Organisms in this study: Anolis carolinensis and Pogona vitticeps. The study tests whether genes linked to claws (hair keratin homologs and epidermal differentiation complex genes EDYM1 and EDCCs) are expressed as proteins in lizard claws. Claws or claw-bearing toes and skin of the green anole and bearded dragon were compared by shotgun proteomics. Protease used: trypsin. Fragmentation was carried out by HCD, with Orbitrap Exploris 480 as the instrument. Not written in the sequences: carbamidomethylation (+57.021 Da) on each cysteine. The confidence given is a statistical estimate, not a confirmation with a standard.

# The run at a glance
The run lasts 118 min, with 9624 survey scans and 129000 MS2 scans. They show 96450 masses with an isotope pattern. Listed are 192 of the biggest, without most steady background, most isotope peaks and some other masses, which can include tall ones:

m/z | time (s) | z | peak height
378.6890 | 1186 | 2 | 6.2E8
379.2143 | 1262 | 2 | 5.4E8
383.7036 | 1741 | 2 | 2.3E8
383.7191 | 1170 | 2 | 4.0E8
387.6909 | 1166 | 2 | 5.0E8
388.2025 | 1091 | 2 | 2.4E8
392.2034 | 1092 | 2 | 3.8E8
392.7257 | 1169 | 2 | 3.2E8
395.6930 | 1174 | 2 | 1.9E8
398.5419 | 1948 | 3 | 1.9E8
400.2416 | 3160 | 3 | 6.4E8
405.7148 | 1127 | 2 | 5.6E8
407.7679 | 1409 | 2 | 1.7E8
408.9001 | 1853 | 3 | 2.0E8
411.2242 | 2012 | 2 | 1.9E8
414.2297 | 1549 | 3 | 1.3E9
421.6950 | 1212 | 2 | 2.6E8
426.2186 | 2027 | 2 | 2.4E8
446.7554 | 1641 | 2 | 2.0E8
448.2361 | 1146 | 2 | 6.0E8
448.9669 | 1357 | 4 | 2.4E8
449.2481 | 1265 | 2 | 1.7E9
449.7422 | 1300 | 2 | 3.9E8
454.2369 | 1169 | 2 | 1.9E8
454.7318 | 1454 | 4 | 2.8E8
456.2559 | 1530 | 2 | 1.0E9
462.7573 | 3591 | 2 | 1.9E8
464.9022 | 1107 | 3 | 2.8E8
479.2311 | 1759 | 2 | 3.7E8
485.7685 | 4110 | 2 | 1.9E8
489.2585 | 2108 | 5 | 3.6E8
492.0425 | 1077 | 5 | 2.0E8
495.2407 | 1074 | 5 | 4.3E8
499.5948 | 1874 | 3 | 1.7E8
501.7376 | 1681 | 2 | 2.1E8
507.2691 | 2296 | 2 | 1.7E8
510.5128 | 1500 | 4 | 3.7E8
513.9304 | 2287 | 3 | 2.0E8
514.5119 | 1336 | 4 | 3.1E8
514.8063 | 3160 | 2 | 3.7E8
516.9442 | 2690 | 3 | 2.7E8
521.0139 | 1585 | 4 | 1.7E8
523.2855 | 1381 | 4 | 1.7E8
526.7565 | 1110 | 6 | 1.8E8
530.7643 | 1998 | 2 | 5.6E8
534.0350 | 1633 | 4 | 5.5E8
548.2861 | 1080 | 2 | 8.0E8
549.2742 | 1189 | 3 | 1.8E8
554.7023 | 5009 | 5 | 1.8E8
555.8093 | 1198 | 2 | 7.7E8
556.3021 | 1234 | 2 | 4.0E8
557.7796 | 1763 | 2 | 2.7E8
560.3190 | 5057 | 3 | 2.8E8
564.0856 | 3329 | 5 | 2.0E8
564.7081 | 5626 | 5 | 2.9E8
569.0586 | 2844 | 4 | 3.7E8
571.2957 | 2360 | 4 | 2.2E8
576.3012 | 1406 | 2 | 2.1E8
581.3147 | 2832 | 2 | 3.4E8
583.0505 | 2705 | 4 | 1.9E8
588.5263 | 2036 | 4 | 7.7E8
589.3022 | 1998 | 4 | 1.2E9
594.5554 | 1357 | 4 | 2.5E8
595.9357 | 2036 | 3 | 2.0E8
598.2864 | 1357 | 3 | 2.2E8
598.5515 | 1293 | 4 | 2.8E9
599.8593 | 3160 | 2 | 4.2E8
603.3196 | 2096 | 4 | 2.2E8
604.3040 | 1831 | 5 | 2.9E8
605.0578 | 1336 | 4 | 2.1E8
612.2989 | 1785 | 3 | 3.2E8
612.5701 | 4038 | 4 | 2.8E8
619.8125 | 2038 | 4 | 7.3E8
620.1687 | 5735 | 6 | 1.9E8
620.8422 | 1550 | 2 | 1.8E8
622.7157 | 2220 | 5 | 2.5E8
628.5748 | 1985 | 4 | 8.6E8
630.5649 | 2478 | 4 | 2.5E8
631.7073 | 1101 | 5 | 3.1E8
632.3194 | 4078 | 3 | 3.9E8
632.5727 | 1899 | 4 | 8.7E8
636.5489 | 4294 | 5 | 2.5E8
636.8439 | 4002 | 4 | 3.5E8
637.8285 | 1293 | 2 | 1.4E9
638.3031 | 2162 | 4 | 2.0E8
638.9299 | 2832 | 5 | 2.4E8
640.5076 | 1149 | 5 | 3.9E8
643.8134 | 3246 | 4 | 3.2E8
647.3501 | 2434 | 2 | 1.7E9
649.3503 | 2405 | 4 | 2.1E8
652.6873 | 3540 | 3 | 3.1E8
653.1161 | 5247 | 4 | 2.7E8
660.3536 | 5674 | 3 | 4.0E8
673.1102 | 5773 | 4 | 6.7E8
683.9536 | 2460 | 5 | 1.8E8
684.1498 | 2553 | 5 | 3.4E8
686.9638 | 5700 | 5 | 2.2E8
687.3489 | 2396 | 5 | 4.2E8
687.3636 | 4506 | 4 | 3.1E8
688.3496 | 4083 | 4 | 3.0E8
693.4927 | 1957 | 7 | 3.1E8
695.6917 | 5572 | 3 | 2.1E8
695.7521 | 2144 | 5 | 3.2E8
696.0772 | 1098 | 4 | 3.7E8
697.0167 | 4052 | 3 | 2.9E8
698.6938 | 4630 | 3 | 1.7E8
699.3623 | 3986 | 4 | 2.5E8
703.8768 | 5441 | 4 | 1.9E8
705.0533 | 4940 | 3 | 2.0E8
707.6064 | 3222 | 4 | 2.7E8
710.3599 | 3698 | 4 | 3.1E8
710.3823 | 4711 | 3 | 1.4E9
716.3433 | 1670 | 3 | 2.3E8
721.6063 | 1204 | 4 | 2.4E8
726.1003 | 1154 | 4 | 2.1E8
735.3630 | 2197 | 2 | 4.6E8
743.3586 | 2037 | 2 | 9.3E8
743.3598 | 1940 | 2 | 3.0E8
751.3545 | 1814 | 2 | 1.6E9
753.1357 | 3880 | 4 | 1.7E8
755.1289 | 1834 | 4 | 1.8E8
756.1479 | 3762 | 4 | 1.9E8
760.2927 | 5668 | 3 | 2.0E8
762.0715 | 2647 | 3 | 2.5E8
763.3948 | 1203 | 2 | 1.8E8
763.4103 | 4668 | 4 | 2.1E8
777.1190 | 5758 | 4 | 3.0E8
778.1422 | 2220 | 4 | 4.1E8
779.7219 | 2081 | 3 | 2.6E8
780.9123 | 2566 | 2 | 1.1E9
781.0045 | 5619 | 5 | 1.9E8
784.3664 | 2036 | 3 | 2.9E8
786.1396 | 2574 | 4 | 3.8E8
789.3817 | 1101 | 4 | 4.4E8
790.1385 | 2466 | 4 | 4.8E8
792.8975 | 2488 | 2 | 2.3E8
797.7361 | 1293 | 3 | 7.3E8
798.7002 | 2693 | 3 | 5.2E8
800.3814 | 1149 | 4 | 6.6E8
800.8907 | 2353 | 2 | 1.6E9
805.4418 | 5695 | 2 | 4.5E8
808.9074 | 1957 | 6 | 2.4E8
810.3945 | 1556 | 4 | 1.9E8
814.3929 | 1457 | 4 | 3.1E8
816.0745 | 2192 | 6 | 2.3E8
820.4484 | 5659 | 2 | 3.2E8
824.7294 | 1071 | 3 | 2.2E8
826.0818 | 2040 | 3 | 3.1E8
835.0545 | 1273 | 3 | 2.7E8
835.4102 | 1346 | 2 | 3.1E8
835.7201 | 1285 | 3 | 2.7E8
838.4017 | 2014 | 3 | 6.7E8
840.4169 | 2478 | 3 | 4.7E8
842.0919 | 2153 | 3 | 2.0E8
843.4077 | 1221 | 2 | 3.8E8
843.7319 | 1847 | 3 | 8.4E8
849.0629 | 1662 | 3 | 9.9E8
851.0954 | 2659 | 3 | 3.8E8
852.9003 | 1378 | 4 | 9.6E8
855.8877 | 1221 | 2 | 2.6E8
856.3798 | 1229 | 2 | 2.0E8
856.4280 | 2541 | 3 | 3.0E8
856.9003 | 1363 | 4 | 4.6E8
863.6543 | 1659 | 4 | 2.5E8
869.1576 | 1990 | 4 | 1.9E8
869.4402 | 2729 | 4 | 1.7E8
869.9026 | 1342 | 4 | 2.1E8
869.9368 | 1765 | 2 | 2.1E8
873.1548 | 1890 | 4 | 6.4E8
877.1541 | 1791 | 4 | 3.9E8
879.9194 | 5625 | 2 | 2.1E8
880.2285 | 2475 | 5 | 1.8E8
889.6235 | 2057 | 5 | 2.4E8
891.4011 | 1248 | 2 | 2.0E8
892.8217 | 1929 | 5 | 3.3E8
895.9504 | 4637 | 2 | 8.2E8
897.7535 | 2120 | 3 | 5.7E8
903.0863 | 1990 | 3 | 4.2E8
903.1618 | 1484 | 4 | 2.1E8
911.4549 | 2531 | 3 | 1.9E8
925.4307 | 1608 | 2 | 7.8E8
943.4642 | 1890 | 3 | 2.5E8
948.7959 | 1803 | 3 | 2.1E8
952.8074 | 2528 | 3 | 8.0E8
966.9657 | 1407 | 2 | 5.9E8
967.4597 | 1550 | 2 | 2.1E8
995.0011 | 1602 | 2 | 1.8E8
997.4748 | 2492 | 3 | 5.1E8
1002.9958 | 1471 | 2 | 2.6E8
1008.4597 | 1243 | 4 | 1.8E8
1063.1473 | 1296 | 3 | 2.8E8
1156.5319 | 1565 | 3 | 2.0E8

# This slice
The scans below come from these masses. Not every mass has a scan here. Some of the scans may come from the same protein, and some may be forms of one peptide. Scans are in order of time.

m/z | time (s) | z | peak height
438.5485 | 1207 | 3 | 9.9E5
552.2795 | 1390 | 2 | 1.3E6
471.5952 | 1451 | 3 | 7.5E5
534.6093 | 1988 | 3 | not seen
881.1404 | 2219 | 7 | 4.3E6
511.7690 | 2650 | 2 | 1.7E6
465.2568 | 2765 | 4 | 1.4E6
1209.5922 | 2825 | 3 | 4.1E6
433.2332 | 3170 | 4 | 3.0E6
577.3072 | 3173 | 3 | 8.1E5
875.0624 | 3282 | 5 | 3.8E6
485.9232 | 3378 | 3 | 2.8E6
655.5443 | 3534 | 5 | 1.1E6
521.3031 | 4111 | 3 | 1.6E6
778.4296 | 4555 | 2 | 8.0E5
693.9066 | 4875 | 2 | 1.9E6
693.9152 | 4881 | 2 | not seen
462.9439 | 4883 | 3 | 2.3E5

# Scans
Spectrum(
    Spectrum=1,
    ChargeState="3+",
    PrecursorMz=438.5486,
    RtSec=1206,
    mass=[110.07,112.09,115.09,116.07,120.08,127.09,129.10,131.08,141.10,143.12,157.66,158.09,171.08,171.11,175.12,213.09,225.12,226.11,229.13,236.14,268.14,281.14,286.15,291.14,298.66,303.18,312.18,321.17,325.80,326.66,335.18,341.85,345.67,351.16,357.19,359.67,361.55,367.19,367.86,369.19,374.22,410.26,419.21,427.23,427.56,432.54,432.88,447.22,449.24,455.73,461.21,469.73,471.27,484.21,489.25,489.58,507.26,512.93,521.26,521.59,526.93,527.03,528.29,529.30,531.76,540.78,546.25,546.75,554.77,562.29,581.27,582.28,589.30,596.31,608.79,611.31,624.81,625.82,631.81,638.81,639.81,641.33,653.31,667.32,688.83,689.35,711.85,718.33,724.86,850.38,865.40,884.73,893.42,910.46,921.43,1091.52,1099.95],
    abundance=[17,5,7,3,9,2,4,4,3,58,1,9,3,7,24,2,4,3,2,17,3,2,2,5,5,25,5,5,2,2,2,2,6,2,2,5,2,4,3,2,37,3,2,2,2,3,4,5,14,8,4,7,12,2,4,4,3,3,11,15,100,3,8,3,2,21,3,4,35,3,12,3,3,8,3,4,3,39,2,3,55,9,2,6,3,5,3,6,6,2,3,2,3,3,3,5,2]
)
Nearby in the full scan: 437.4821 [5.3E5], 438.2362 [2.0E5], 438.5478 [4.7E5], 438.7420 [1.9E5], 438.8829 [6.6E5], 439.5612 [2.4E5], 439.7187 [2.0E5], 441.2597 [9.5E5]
Best match: PDRPDHFHHR (99%)
From: Nebulin isoform X1 (NEB, A0ABM5F1Q5)
Ions assigned: 175.12 y1, 312.18 y2, 449.24 y3, 225.12 y3^2, 596.31 y4, 298.66 y4^2, 367.19 y5^2, 367.86 y8^3, 608.79 y9^2, 213.09 b2, 369.19 b3, 581.27 b5, 291.14 b5^2, 718.33 b6, 359.67 b6^2, 865.40 b7, 158.09 y1-NH3, 432.54 precursor-H2O^3, 110.07 H immonium, 112.09 R-NH3 immonium, 120.08 F immonium, 432.88 precursor-H2O^3 iso1

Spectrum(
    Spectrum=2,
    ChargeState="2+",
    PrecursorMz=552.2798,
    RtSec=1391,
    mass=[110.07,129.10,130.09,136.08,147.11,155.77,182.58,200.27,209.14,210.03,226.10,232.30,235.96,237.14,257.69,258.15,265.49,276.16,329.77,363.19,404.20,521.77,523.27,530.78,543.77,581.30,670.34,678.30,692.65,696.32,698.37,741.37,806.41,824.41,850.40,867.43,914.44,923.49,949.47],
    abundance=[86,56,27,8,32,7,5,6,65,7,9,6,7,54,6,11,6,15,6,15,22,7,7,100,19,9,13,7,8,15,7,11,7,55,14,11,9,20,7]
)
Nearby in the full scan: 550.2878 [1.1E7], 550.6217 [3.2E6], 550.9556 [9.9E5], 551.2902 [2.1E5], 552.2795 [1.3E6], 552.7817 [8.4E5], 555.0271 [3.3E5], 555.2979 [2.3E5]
Best match: HVK(carb)DFASEK (50%); else (carb)-HVKDFASEK (40%)
From: Nebulin isoform X1 (NEB, A0ABM5F1Q5)
Ions assigned, taking the likeliest candidate: 147.11 y1, 276.16 y2, 363.19 y3, 581.30 y5, 696.32 y6, 867.43 y7, 237.14 b2, 523.27 b4, 670.34 b5, 741.37 b6, 129.10 y1-H2O, 130.09 y1-NH3, 258.15 y2-H2O, 850.40 y7-NH3, 949.47 y8-NH3, 209.14 a2, 543.77 precursor-NH3^2, 110.07 H immonium

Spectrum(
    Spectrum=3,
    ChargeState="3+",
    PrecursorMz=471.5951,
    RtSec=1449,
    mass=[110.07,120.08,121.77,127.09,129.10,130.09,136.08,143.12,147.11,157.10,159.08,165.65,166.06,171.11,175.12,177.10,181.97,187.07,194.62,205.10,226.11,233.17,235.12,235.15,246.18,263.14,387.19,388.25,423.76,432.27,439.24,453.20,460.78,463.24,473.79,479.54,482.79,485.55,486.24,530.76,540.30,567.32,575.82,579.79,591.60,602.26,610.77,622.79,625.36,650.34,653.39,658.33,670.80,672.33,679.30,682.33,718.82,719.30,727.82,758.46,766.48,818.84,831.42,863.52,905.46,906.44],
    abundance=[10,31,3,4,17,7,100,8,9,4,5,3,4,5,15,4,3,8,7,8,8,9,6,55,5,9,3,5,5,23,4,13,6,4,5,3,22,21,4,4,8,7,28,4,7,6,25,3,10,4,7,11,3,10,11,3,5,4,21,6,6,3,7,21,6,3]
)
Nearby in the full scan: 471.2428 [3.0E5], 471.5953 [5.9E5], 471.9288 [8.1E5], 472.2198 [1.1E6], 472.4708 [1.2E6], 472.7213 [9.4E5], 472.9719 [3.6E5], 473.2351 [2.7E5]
Best match: YVADTPINRHVK (99%)
From: Nebulin isoform X1 (NEB, A0ABM5F1Q5)
Ions assigned: 147.11 y1, 246.18 y2, 653.39 y5, 766.48 y6, 863.52 y7, 432.27 y7^2, 482.79 y8^2, 540.30 y9^2, 575.82 y10^2, 625.36 y11^2, 263.14 b2, 129.10 y1-H2O, 130.09 y1-NH3, 423.76 y7-NH3^2, 473.79 y8-H2O^2, 567.32 y10-NH3^2, 235.15 a2, 143.12 VA-CO internal, 159.08 AD-CO internal, 171.11 VA internal, 187.07 AD internal, 110.07 H immonium, 136.08 Y immonium

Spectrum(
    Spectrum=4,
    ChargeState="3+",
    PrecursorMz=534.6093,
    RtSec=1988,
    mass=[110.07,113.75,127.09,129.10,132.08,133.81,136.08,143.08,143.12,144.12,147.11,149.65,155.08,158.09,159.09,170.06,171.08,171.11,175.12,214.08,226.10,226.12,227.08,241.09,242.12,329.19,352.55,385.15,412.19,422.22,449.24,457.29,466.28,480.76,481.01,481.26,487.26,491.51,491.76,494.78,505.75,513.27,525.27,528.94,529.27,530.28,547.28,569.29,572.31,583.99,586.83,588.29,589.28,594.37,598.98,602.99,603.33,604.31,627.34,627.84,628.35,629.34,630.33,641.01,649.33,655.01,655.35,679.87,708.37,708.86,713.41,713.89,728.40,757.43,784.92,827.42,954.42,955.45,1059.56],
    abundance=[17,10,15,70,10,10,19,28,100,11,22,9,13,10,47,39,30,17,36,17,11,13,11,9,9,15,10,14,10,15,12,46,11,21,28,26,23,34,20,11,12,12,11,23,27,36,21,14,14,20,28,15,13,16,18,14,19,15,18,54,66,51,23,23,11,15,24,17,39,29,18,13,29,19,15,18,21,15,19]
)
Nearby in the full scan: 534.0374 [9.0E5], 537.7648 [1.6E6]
Best match: WGGELSSQYKYKR (99%)
From: Nebulin isoform X1 (NEB, A0ABM5F1Q5)
Ions assigned: 175.12 y1, 466.28 y3, 594.37 y4, 757.43 y5, 1059.56 y8, 530.28 y8^2, 586.83 y9^2, 679.87 y11^2, 708.37 y12^2, 158.09 y1-NH3, 226.10 b2-H2O, 136.08 Y immonium, 159.09 W immonium

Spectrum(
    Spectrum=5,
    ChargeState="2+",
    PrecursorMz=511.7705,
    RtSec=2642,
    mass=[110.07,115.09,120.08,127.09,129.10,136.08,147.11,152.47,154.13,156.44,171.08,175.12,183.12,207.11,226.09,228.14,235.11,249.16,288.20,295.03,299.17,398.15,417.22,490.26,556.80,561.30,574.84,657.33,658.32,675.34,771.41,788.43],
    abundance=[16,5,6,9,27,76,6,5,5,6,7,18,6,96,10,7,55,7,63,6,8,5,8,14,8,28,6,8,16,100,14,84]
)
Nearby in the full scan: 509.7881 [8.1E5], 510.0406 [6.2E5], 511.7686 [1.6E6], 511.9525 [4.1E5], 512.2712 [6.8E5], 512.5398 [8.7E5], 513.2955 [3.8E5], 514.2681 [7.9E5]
Best match: AYLNASDLR (99%)
From: Nebulin isoform X1 (NEB, A0ABM5F1Q5)
Ions assigned: 175.12 y1, 288.20 y2, 490.26 y4, 561.30 y5, 675.34 y6, 788.43 y7, 235.11 b2, 657.33 y6-H2O, 658.32 y6-NH3, 207.11 a2, 228.14 LN internal, 299.17 LNA internal, 136.08 Y immonium

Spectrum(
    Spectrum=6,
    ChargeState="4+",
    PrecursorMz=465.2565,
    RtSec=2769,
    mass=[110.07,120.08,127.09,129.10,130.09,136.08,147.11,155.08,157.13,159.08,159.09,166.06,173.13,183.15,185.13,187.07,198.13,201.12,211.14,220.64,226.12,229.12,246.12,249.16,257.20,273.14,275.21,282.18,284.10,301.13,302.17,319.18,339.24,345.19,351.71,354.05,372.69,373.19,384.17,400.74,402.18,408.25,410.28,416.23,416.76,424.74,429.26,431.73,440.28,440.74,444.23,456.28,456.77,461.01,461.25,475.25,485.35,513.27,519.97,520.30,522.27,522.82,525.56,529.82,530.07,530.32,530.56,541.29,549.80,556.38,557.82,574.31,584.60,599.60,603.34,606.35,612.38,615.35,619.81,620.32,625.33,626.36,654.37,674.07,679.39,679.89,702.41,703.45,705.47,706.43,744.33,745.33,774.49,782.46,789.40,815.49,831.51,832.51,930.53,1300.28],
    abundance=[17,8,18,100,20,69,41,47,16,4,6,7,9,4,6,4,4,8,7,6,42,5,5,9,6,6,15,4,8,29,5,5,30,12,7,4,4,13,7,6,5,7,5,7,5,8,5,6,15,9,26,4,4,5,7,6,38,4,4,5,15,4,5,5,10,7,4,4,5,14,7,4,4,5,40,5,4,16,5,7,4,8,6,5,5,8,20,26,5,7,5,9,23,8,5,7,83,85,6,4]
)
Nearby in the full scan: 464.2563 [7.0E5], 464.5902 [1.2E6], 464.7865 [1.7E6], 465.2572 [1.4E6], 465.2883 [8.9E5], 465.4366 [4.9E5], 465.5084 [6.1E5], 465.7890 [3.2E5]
Best match: YHTVKDALDIVYHRK (99%)
From: Nebulin isoform X1 (NEB, A0ABM5F1Q5)
Ions assigned: 147.11 y1, 440.28 y3, 220.64 y3^2, 603.34 y4, 302.17 y4^2, 702.41 y5, 351.71 y5^2, 815.49 y6, 408.25 y6^2, 930.53 y7, 557.82 y9^2, 615.35 y10^2, 679.39 y11^2, 519.97 y13^3, 301.13 b2, 402.18 b3, 372.69 b6^2, 522.27 b9^2, 129.10 y1-H2O, 130.09 y1-NH3, 384.17 b3-H2O, 273.14 a2, 110.07 H immonium, 136.08 Y immonium

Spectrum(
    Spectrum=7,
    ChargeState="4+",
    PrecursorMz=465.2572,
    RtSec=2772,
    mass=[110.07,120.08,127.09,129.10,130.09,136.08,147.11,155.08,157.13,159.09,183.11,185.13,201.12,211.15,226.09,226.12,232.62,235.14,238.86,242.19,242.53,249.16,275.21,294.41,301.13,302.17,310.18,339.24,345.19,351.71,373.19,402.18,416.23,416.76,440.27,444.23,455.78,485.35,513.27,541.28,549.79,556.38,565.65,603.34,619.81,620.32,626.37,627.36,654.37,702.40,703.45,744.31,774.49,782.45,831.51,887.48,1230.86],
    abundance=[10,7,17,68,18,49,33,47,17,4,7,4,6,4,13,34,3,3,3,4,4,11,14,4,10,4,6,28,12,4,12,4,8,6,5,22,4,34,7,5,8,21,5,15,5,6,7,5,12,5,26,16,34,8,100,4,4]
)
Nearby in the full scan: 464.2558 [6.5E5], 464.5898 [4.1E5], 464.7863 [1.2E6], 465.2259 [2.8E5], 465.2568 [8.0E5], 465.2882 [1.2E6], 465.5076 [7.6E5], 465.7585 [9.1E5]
The same precursor as scan 6 and at about the same time. Shared peaks include scan 6's b2, b3, y1, y3, y4, y4^2, y5 and y5^2.
Best match: YHTVKDALDIVYHRK (99%)
From: Nebulin isoform X1 (NEB, A0ABM5F1Q5)
Ions assigned: 147.11 y1, 440.27 y3, 603.34 y4, 302.17 y4^2, 702.40 y5, 351.71 y5^2, 565.65 y14^3, 301.13 b2, 402.18 b3, 129.10 y1-H2O, 130.09 y1-NH3, 110.07 H immonium, 136.08 Y immonium

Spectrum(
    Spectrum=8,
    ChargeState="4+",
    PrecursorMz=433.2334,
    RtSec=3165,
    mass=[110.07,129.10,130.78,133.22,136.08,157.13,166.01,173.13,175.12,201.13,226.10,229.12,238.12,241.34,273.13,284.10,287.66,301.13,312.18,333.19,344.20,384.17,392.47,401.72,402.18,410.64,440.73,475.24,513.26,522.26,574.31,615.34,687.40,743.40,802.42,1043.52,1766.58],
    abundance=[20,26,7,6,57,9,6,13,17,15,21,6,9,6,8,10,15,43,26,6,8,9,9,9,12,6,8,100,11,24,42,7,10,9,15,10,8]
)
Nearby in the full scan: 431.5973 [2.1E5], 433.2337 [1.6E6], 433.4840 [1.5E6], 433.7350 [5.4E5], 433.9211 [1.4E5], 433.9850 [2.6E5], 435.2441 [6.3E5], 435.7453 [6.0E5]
Against scan 6, this peptide measures about 128.09 Da lighter. The peaks in common include that scan's b2, b3 and b9^2. Shifted by that mass, divided by the ion's charge: that scan's y3 to 312.18 (y2 here), y4 to 475.24 (y3 here), y4^2 to 238.12 (y3^2 here), y5 to 574.31 (y4 here), y5^2 to 287.66 (y4^2 here).
Best match: YHTVKDALDIVYHR (99%)
From: Nebulin isoform X1 (NEB, A0ABM5F1Q5)
Ions assigned: 175.12 y1, 312.18 y2, 475.24 y3, 238.12 y3^2, 574.31 y4, 287.66 y4^2, 687.40 y5, 344.20 y5^2, 802.42 y6, 401.72 y6^2, 615.34 y10^2, 392.47 y13^4, 301.13 b2, 402.18 b3, 1043.52 b9, 522.26 b9^2, 384.17 b3-H2O, 513.26 b9-H2O^2, 273.13 a2, 173.13 TV-CO internal, 201.13 TV internal, 229.12 LD internal, 110.07 H immonium, 136.08 Y immonium

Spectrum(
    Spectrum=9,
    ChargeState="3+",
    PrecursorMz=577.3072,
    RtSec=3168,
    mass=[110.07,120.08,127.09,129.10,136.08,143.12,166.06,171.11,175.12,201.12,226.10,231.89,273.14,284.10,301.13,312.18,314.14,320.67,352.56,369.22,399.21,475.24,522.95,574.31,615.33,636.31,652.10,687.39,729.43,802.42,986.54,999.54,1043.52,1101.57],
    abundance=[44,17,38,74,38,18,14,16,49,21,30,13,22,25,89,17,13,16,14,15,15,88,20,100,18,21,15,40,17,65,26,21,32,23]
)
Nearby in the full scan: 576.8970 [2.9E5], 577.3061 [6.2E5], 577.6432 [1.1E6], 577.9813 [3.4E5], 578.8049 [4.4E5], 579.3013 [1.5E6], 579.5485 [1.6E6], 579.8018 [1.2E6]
Same neutral mass as scan 8, in a different charge state and at about the same time. Recurring here: scan 8's b9, y1, y2, y3, y4, y5, y6 and y10^2.
Best match: YHTVKDALDIVYHR (99%)
From: Nebulin isoform X1 (NEB, A0ABM5F1Q5)
Ions assigned: 175.12 y1, 312.18 y2, 475.24 y3, 574.31 y4, 687.39 y5, 802.42 y6, 986.54 y8, 1101.57 y9, 615.33 y10^2, 522.95 y13^3, 301.13 b2, 1043.52 b9, 399.21 b7-H2O^2, 273.14 a2, 201.12 TV internal, 110.07 H immonium, 136.08 Y immonium

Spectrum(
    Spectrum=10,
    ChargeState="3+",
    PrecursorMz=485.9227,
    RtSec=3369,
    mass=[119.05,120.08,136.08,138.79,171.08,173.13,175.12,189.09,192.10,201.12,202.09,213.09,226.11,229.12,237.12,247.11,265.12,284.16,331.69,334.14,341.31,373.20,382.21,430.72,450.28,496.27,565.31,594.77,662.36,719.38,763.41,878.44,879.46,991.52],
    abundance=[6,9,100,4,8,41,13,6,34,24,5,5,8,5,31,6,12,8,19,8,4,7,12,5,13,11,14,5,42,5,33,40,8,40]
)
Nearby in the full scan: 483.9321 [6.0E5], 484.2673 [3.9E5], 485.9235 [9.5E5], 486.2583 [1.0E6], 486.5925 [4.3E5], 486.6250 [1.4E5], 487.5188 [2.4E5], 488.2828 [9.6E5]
Best match: YTSILDTPDFKR (99%)
From: Nebulin isoform X1 (NEB, A0ABM5F1Q5)
Ions assigned: 175.12 y1, 450.28 y3, 565.31 y4, 662.36 y5, 331.69 y5^2, 763.41 y6, 382.21 y6^2, 878.44 y7, 991.52 y8, 496.27 y8^2, 265.12 b2, 373.20 y6-H2O^2, 430.72 y7-H2O^2, 247.11 b2-H2O, 334.14 b3-H2O, 237.12 a2, 171.08 TS-H2O internal, 173.13 SI-CO internal, 189.09 TS internal, 201.12 SI internal, 213.09 PD internal, 229.12 LD internal, 120.08 F immonium, 136.08 Y immonium

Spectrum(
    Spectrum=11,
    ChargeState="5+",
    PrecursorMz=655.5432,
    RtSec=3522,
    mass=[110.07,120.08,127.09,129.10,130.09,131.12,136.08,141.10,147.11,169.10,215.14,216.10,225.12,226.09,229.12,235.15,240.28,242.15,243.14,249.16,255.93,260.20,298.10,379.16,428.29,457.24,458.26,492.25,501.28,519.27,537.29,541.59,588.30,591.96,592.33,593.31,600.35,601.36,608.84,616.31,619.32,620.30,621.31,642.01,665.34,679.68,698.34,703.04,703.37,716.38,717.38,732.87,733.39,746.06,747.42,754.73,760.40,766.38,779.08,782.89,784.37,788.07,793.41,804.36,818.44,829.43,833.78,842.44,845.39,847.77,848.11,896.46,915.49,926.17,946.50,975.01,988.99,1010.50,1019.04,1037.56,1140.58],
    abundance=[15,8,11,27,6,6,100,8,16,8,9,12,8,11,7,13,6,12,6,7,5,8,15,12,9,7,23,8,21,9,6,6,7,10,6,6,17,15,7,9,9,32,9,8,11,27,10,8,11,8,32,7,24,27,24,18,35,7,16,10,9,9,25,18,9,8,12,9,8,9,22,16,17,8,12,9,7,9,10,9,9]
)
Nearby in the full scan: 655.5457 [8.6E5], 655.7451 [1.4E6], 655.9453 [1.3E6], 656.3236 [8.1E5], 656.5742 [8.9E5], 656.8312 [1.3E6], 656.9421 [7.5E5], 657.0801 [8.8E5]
Best match: IQSQYLYVELATK(carb)ERPHHHAGDQTPALK (35%); else another sequence or form (65%)
From: Nebulin isoform X1 (NEB, A0ABM5F1Q5), if the peptide is right
Ions assigned: 147.11 y1, 260.20 y2, 428.29 y4, 829.43 y8, 1037.56 y10, 519.27 y10^2, 1019.04 y18^2, 679.68 y18^3, 717.38 y19^3, 760.40 y20^3, 793.41 y21^3, 847.77 y22^3, 242.15 b2, 457.24 b4, 620.30 b5, 733.39 b6, 896.46 b7, 129.10 y1-H2O, 130.09 y1-NH3, 975.01 y17-NH3^2, 1010.50 y18-NH3^2, 225.12 b2-NH3, 716.38 b6-NH3, 141.10 PA-CO internal, 169.10 PA internal, 215.14 EL-CO internal, 216.10 QS internal, 229.12 VE internal, 243.14 EL internal, 379.16 SQY internal, 492.25 SQYL internal, 110.07 H immonium, 136.08 Y immonium, 848.11 y22^3 iso1

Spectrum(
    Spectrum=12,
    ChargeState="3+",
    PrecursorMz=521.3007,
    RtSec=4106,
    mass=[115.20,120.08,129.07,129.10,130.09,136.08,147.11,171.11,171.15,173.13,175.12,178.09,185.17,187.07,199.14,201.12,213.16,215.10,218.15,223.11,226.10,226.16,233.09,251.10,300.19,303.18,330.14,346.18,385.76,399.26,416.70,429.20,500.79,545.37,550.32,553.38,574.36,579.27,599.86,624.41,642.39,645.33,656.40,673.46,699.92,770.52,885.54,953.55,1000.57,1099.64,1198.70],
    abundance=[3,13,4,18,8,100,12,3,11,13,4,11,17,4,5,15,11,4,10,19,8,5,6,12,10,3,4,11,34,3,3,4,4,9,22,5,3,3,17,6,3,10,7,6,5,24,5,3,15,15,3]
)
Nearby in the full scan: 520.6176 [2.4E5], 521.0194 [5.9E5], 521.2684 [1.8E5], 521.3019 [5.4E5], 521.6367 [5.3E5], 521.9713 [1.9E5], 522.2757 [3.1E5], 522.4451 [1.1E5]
Best match: YSLVVDDPKTLLAK (99%)
From: Nebulin isoform X1 (NEB, A0ABM5F1Q5)
Ions assigned: 147.11 y1, 218.15 y2, 545.37 y5, 673.46 y6, 770.52 y7, 385.76 y7^2, 885.54 y8, 1000.57 y9, 500.79 y9^2, 1099.64 y10, 550.32 y10^2, 1198.70 y11, 599.86 y11^2, 656.40 y12^2, 699.92 y13^2, 251.10 b2, 129.10 y1-H2O, 130.09 y1-NH3, 201.12 y2-NH3, 233.09 b2-H2O, 346.18 b3-H2O, 223.11 a2, 171.15 VV-CO internal, 185.17 LV-CO internal, 199.14 VV internal, 213.16 LV internal, 215.10 VD internal, 226.16 PK internal, 300.19 SLV internal, 399.26 SLVV internal, 429.20 VVDD internal, 553.38 PKTLL internal, 624.41 PKTLLA internal, 136.08 Y immonium

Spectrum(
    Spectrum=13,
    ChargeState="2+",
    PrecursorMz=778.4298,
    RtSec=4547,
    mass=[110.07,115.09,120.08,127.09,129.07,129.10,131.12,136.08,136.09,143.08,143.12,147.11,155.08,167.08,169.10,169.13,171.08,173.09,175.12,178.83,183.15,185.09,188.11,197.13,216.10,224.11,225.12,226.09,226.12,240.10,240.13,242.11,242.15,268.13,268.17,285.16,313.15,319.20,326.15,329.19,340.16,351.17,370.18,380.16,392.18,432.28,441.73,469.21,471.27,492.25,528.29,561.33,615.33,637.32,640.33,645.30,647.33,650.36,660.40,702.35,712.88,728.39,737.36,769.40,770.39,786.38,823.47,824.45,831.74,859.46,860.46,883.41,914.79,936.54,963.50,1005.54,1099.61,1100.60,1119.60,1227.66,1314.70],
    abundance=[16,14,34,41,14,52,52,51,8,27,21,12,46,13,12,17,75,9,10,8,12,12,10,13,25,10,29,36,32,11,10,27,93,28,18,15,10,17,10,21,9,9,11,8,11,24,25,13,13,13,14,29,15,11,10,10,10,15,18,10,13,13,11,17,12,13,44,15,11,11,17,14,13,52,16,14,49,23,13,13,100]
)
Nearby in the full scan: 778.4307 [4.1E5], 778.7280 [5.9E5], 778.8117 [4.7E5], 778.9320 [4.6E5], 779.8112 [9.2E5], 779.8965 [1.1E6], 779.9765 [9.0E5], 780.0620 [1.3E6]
Best match: IQSQYLYVELATK (99%)
From: Nebulin isoform X1 (NEB, A0ABM5F1Q5)
Ions assigned: 147.11 y1, 319.20 y3, 432.28 y4, 561.33 y5, 660.40 y6, 823.47 y7, 936.54 y8, 1099.61 y9, 1227.66 y10, 1314.70 y11, 242.15 b2, 329.19 b3, 129.10 y1-H2O, 712.88 y12-H2O^2, 225.12 b2-NH3, 769.40 precursor-H2O^2, 136.08 Y immonium

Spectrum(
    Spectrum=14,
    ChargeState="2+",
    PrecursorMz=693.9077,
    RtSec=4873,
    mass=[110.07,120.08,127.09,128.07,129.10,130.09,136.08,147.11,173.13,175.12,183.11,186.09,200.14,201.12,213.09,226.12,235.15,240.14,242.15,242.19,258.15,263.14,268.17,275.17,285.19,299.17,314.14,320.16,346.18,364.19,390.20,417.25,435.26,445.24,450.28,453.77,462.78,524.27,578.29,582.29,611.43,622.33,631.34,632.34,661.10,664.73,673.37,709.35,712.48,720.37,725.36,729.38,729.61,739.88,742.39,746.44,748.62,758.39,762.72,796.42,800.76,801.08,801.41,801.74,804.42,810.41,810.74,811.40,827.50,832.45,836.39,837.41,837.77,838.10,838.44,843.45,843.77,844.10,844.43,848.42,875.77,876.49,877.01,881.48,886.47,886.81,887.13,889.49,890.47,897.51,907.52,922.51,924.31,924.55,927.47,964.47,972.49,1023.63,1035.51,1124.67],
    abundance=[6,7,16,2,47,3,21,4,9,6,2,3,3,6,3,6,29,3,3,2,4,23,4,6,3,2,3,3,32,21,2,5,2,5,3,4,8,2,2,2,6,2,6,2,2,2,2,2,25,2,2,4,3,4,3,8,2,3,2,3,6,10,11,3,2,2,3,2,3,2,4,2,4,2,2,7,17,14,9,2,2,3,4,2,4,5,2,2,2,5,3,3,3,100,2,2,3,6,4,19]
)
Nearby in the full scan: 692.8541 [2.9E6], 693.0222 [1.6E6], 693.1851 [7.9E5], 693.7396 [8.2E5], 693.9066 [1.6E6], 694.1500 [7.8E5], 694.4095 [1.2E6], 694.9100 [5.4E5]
Best match: YVTVPDTPIIIR (99%)
From: Nebulin isoform X1 (NEB, A0ABM5F1Q5)
Ions assigned: 175.12 y1, 611.43 y5, 712.48 y6, 827.50 y7, 924.55 y8, 462.78 y8^2, 1023.63 y9, 1124.67 y10, 263.14 b2, 364.19 b3, 453.77 y8-H2O^2, 346.18 b3-H2O, 445.24 b4-H2O, 235.15 a2, 173.13 VT-CO internal, 183.11 VT-H2O internal, 201.12 VT internal, 213.09 PD internal, 314.14 PDT internal, 524.27 PDTPI internal, 136.08 Y immonium

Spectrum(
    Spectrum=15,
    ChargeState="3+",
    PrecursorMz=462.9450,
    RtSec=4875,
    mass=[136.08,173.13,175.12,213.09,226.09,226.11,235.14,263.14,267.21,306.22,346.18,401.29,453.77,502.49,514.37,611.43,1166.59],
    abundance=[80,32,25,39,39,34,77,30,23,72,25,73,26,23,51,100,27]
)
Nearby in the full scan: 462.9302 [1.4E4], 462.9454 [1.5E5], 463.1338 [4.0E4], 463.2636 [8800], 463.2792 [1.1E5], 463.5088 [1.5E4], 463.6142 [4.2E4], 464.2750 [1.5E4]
Same neutral mass as scan 14, at another charge and at about the same time. The peaks in common include that scan's b2, y1 and y5.
Best match: YVTVPDTPIIIR (90%)
From: Nebulin isoform X1 (NEB, A0ABM5F1Q5)
Ions assigned: 175.12 y1, 401.29 y3, 514.37 y4, 611.43 y5, 306.22 y5^2, 263.14 b2, 453.77 y8-H2O^2, 346.18 b3-H2O, 235.14 a2, 213.09 PD internal, 136.08 Y immonium

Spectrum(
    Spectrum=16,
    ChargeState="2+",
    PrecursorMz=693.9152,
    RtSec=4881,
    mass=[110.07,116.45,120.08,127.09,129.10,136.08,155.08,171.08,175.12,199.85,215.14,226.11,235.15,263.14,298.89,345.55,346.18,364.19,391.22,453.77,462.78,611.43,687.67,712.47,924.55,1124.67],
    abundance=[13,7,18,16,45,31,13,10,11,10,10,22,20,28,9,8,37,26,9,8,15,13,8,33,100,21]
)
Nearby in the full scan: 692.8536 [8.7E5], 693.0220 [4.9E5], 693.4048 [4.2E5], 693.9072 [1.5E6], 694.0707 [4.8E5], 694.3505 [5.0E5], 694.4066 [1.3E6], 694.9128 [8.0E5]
Same neutral mass as scan 15, at another charge and at about the same time. The peaks in common include that scan's b2, y1 and y5.
Best match: YVTVPDTPIIIR (90%)
From: Nebulin isoform X1 (NEB, A0ABM5F1Q5)
Ions assigned: 175.12 y1, 611.43 y5, 712.47 y6, 924.55 y8, 462.78 y8^2, 1124.67 y10, 263.14 b2, 364.19 b3, 453.77 y8-H2O^2, 346.18 b3-H2O, 235.15 a2, 136.08 Y immonium

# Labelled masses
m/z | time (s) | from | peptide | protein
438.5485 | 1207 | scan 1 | PDRPDHFHHR | NEB
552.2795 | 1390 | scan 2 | HVK(carb)DFASEK (site uncertain) | NEB
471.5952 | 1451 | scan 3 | YVADTPINRHVK | NEB
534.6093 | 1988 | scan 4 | WGGELSSQYKYKR | NEB
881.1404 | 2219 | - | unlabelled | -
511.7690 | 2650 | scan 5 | AYLNASDLR | NEB
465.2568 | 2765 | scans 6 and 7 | YHTVKDALDIVYHRK | NEB
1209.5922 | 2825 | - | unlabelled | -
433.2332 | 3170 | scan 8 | YHTVKDALDIVYHR | NEB
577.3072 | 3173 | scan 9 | YHTVKDALDIVYHR | NEB
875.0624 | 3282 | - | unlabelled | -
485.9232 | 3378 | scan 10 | YTSILDTPDFKR | NEB
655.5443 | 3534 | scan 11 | IQSQYLYVELATK(carb)ERPHHHAGDQTPALK (only a guess) | NEB, if the peptide is right
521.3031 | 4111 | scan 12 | YSLVVDDPKTLLAK | NEB
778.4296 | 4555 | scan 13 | IQSQYLYVELATK | NEB
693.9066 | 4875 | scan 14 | YVTVPDTPIIIR | NEB
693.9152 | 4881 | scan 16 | YVTVPDTPIIIR | NEB
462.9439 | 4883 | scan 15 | YVTVPDTPIIIR | NEB

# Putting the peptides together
- Scans 1, 2, 3, 4, 5, 6, 7, 8, 9, 10, 12, 13, 14, 15 and 16: 11 peptides of Nebulin isoform X1 (NEB, A0ABM5F1Q5). These scans cover residues 5655-5666, 5673-5685, 5704-5712, 5725-5736, 5740-5748, 5760-5774, 5799-5808, 5867-5878 and 5900-5926 of its 7282 residues. Scan 11 may belong here too.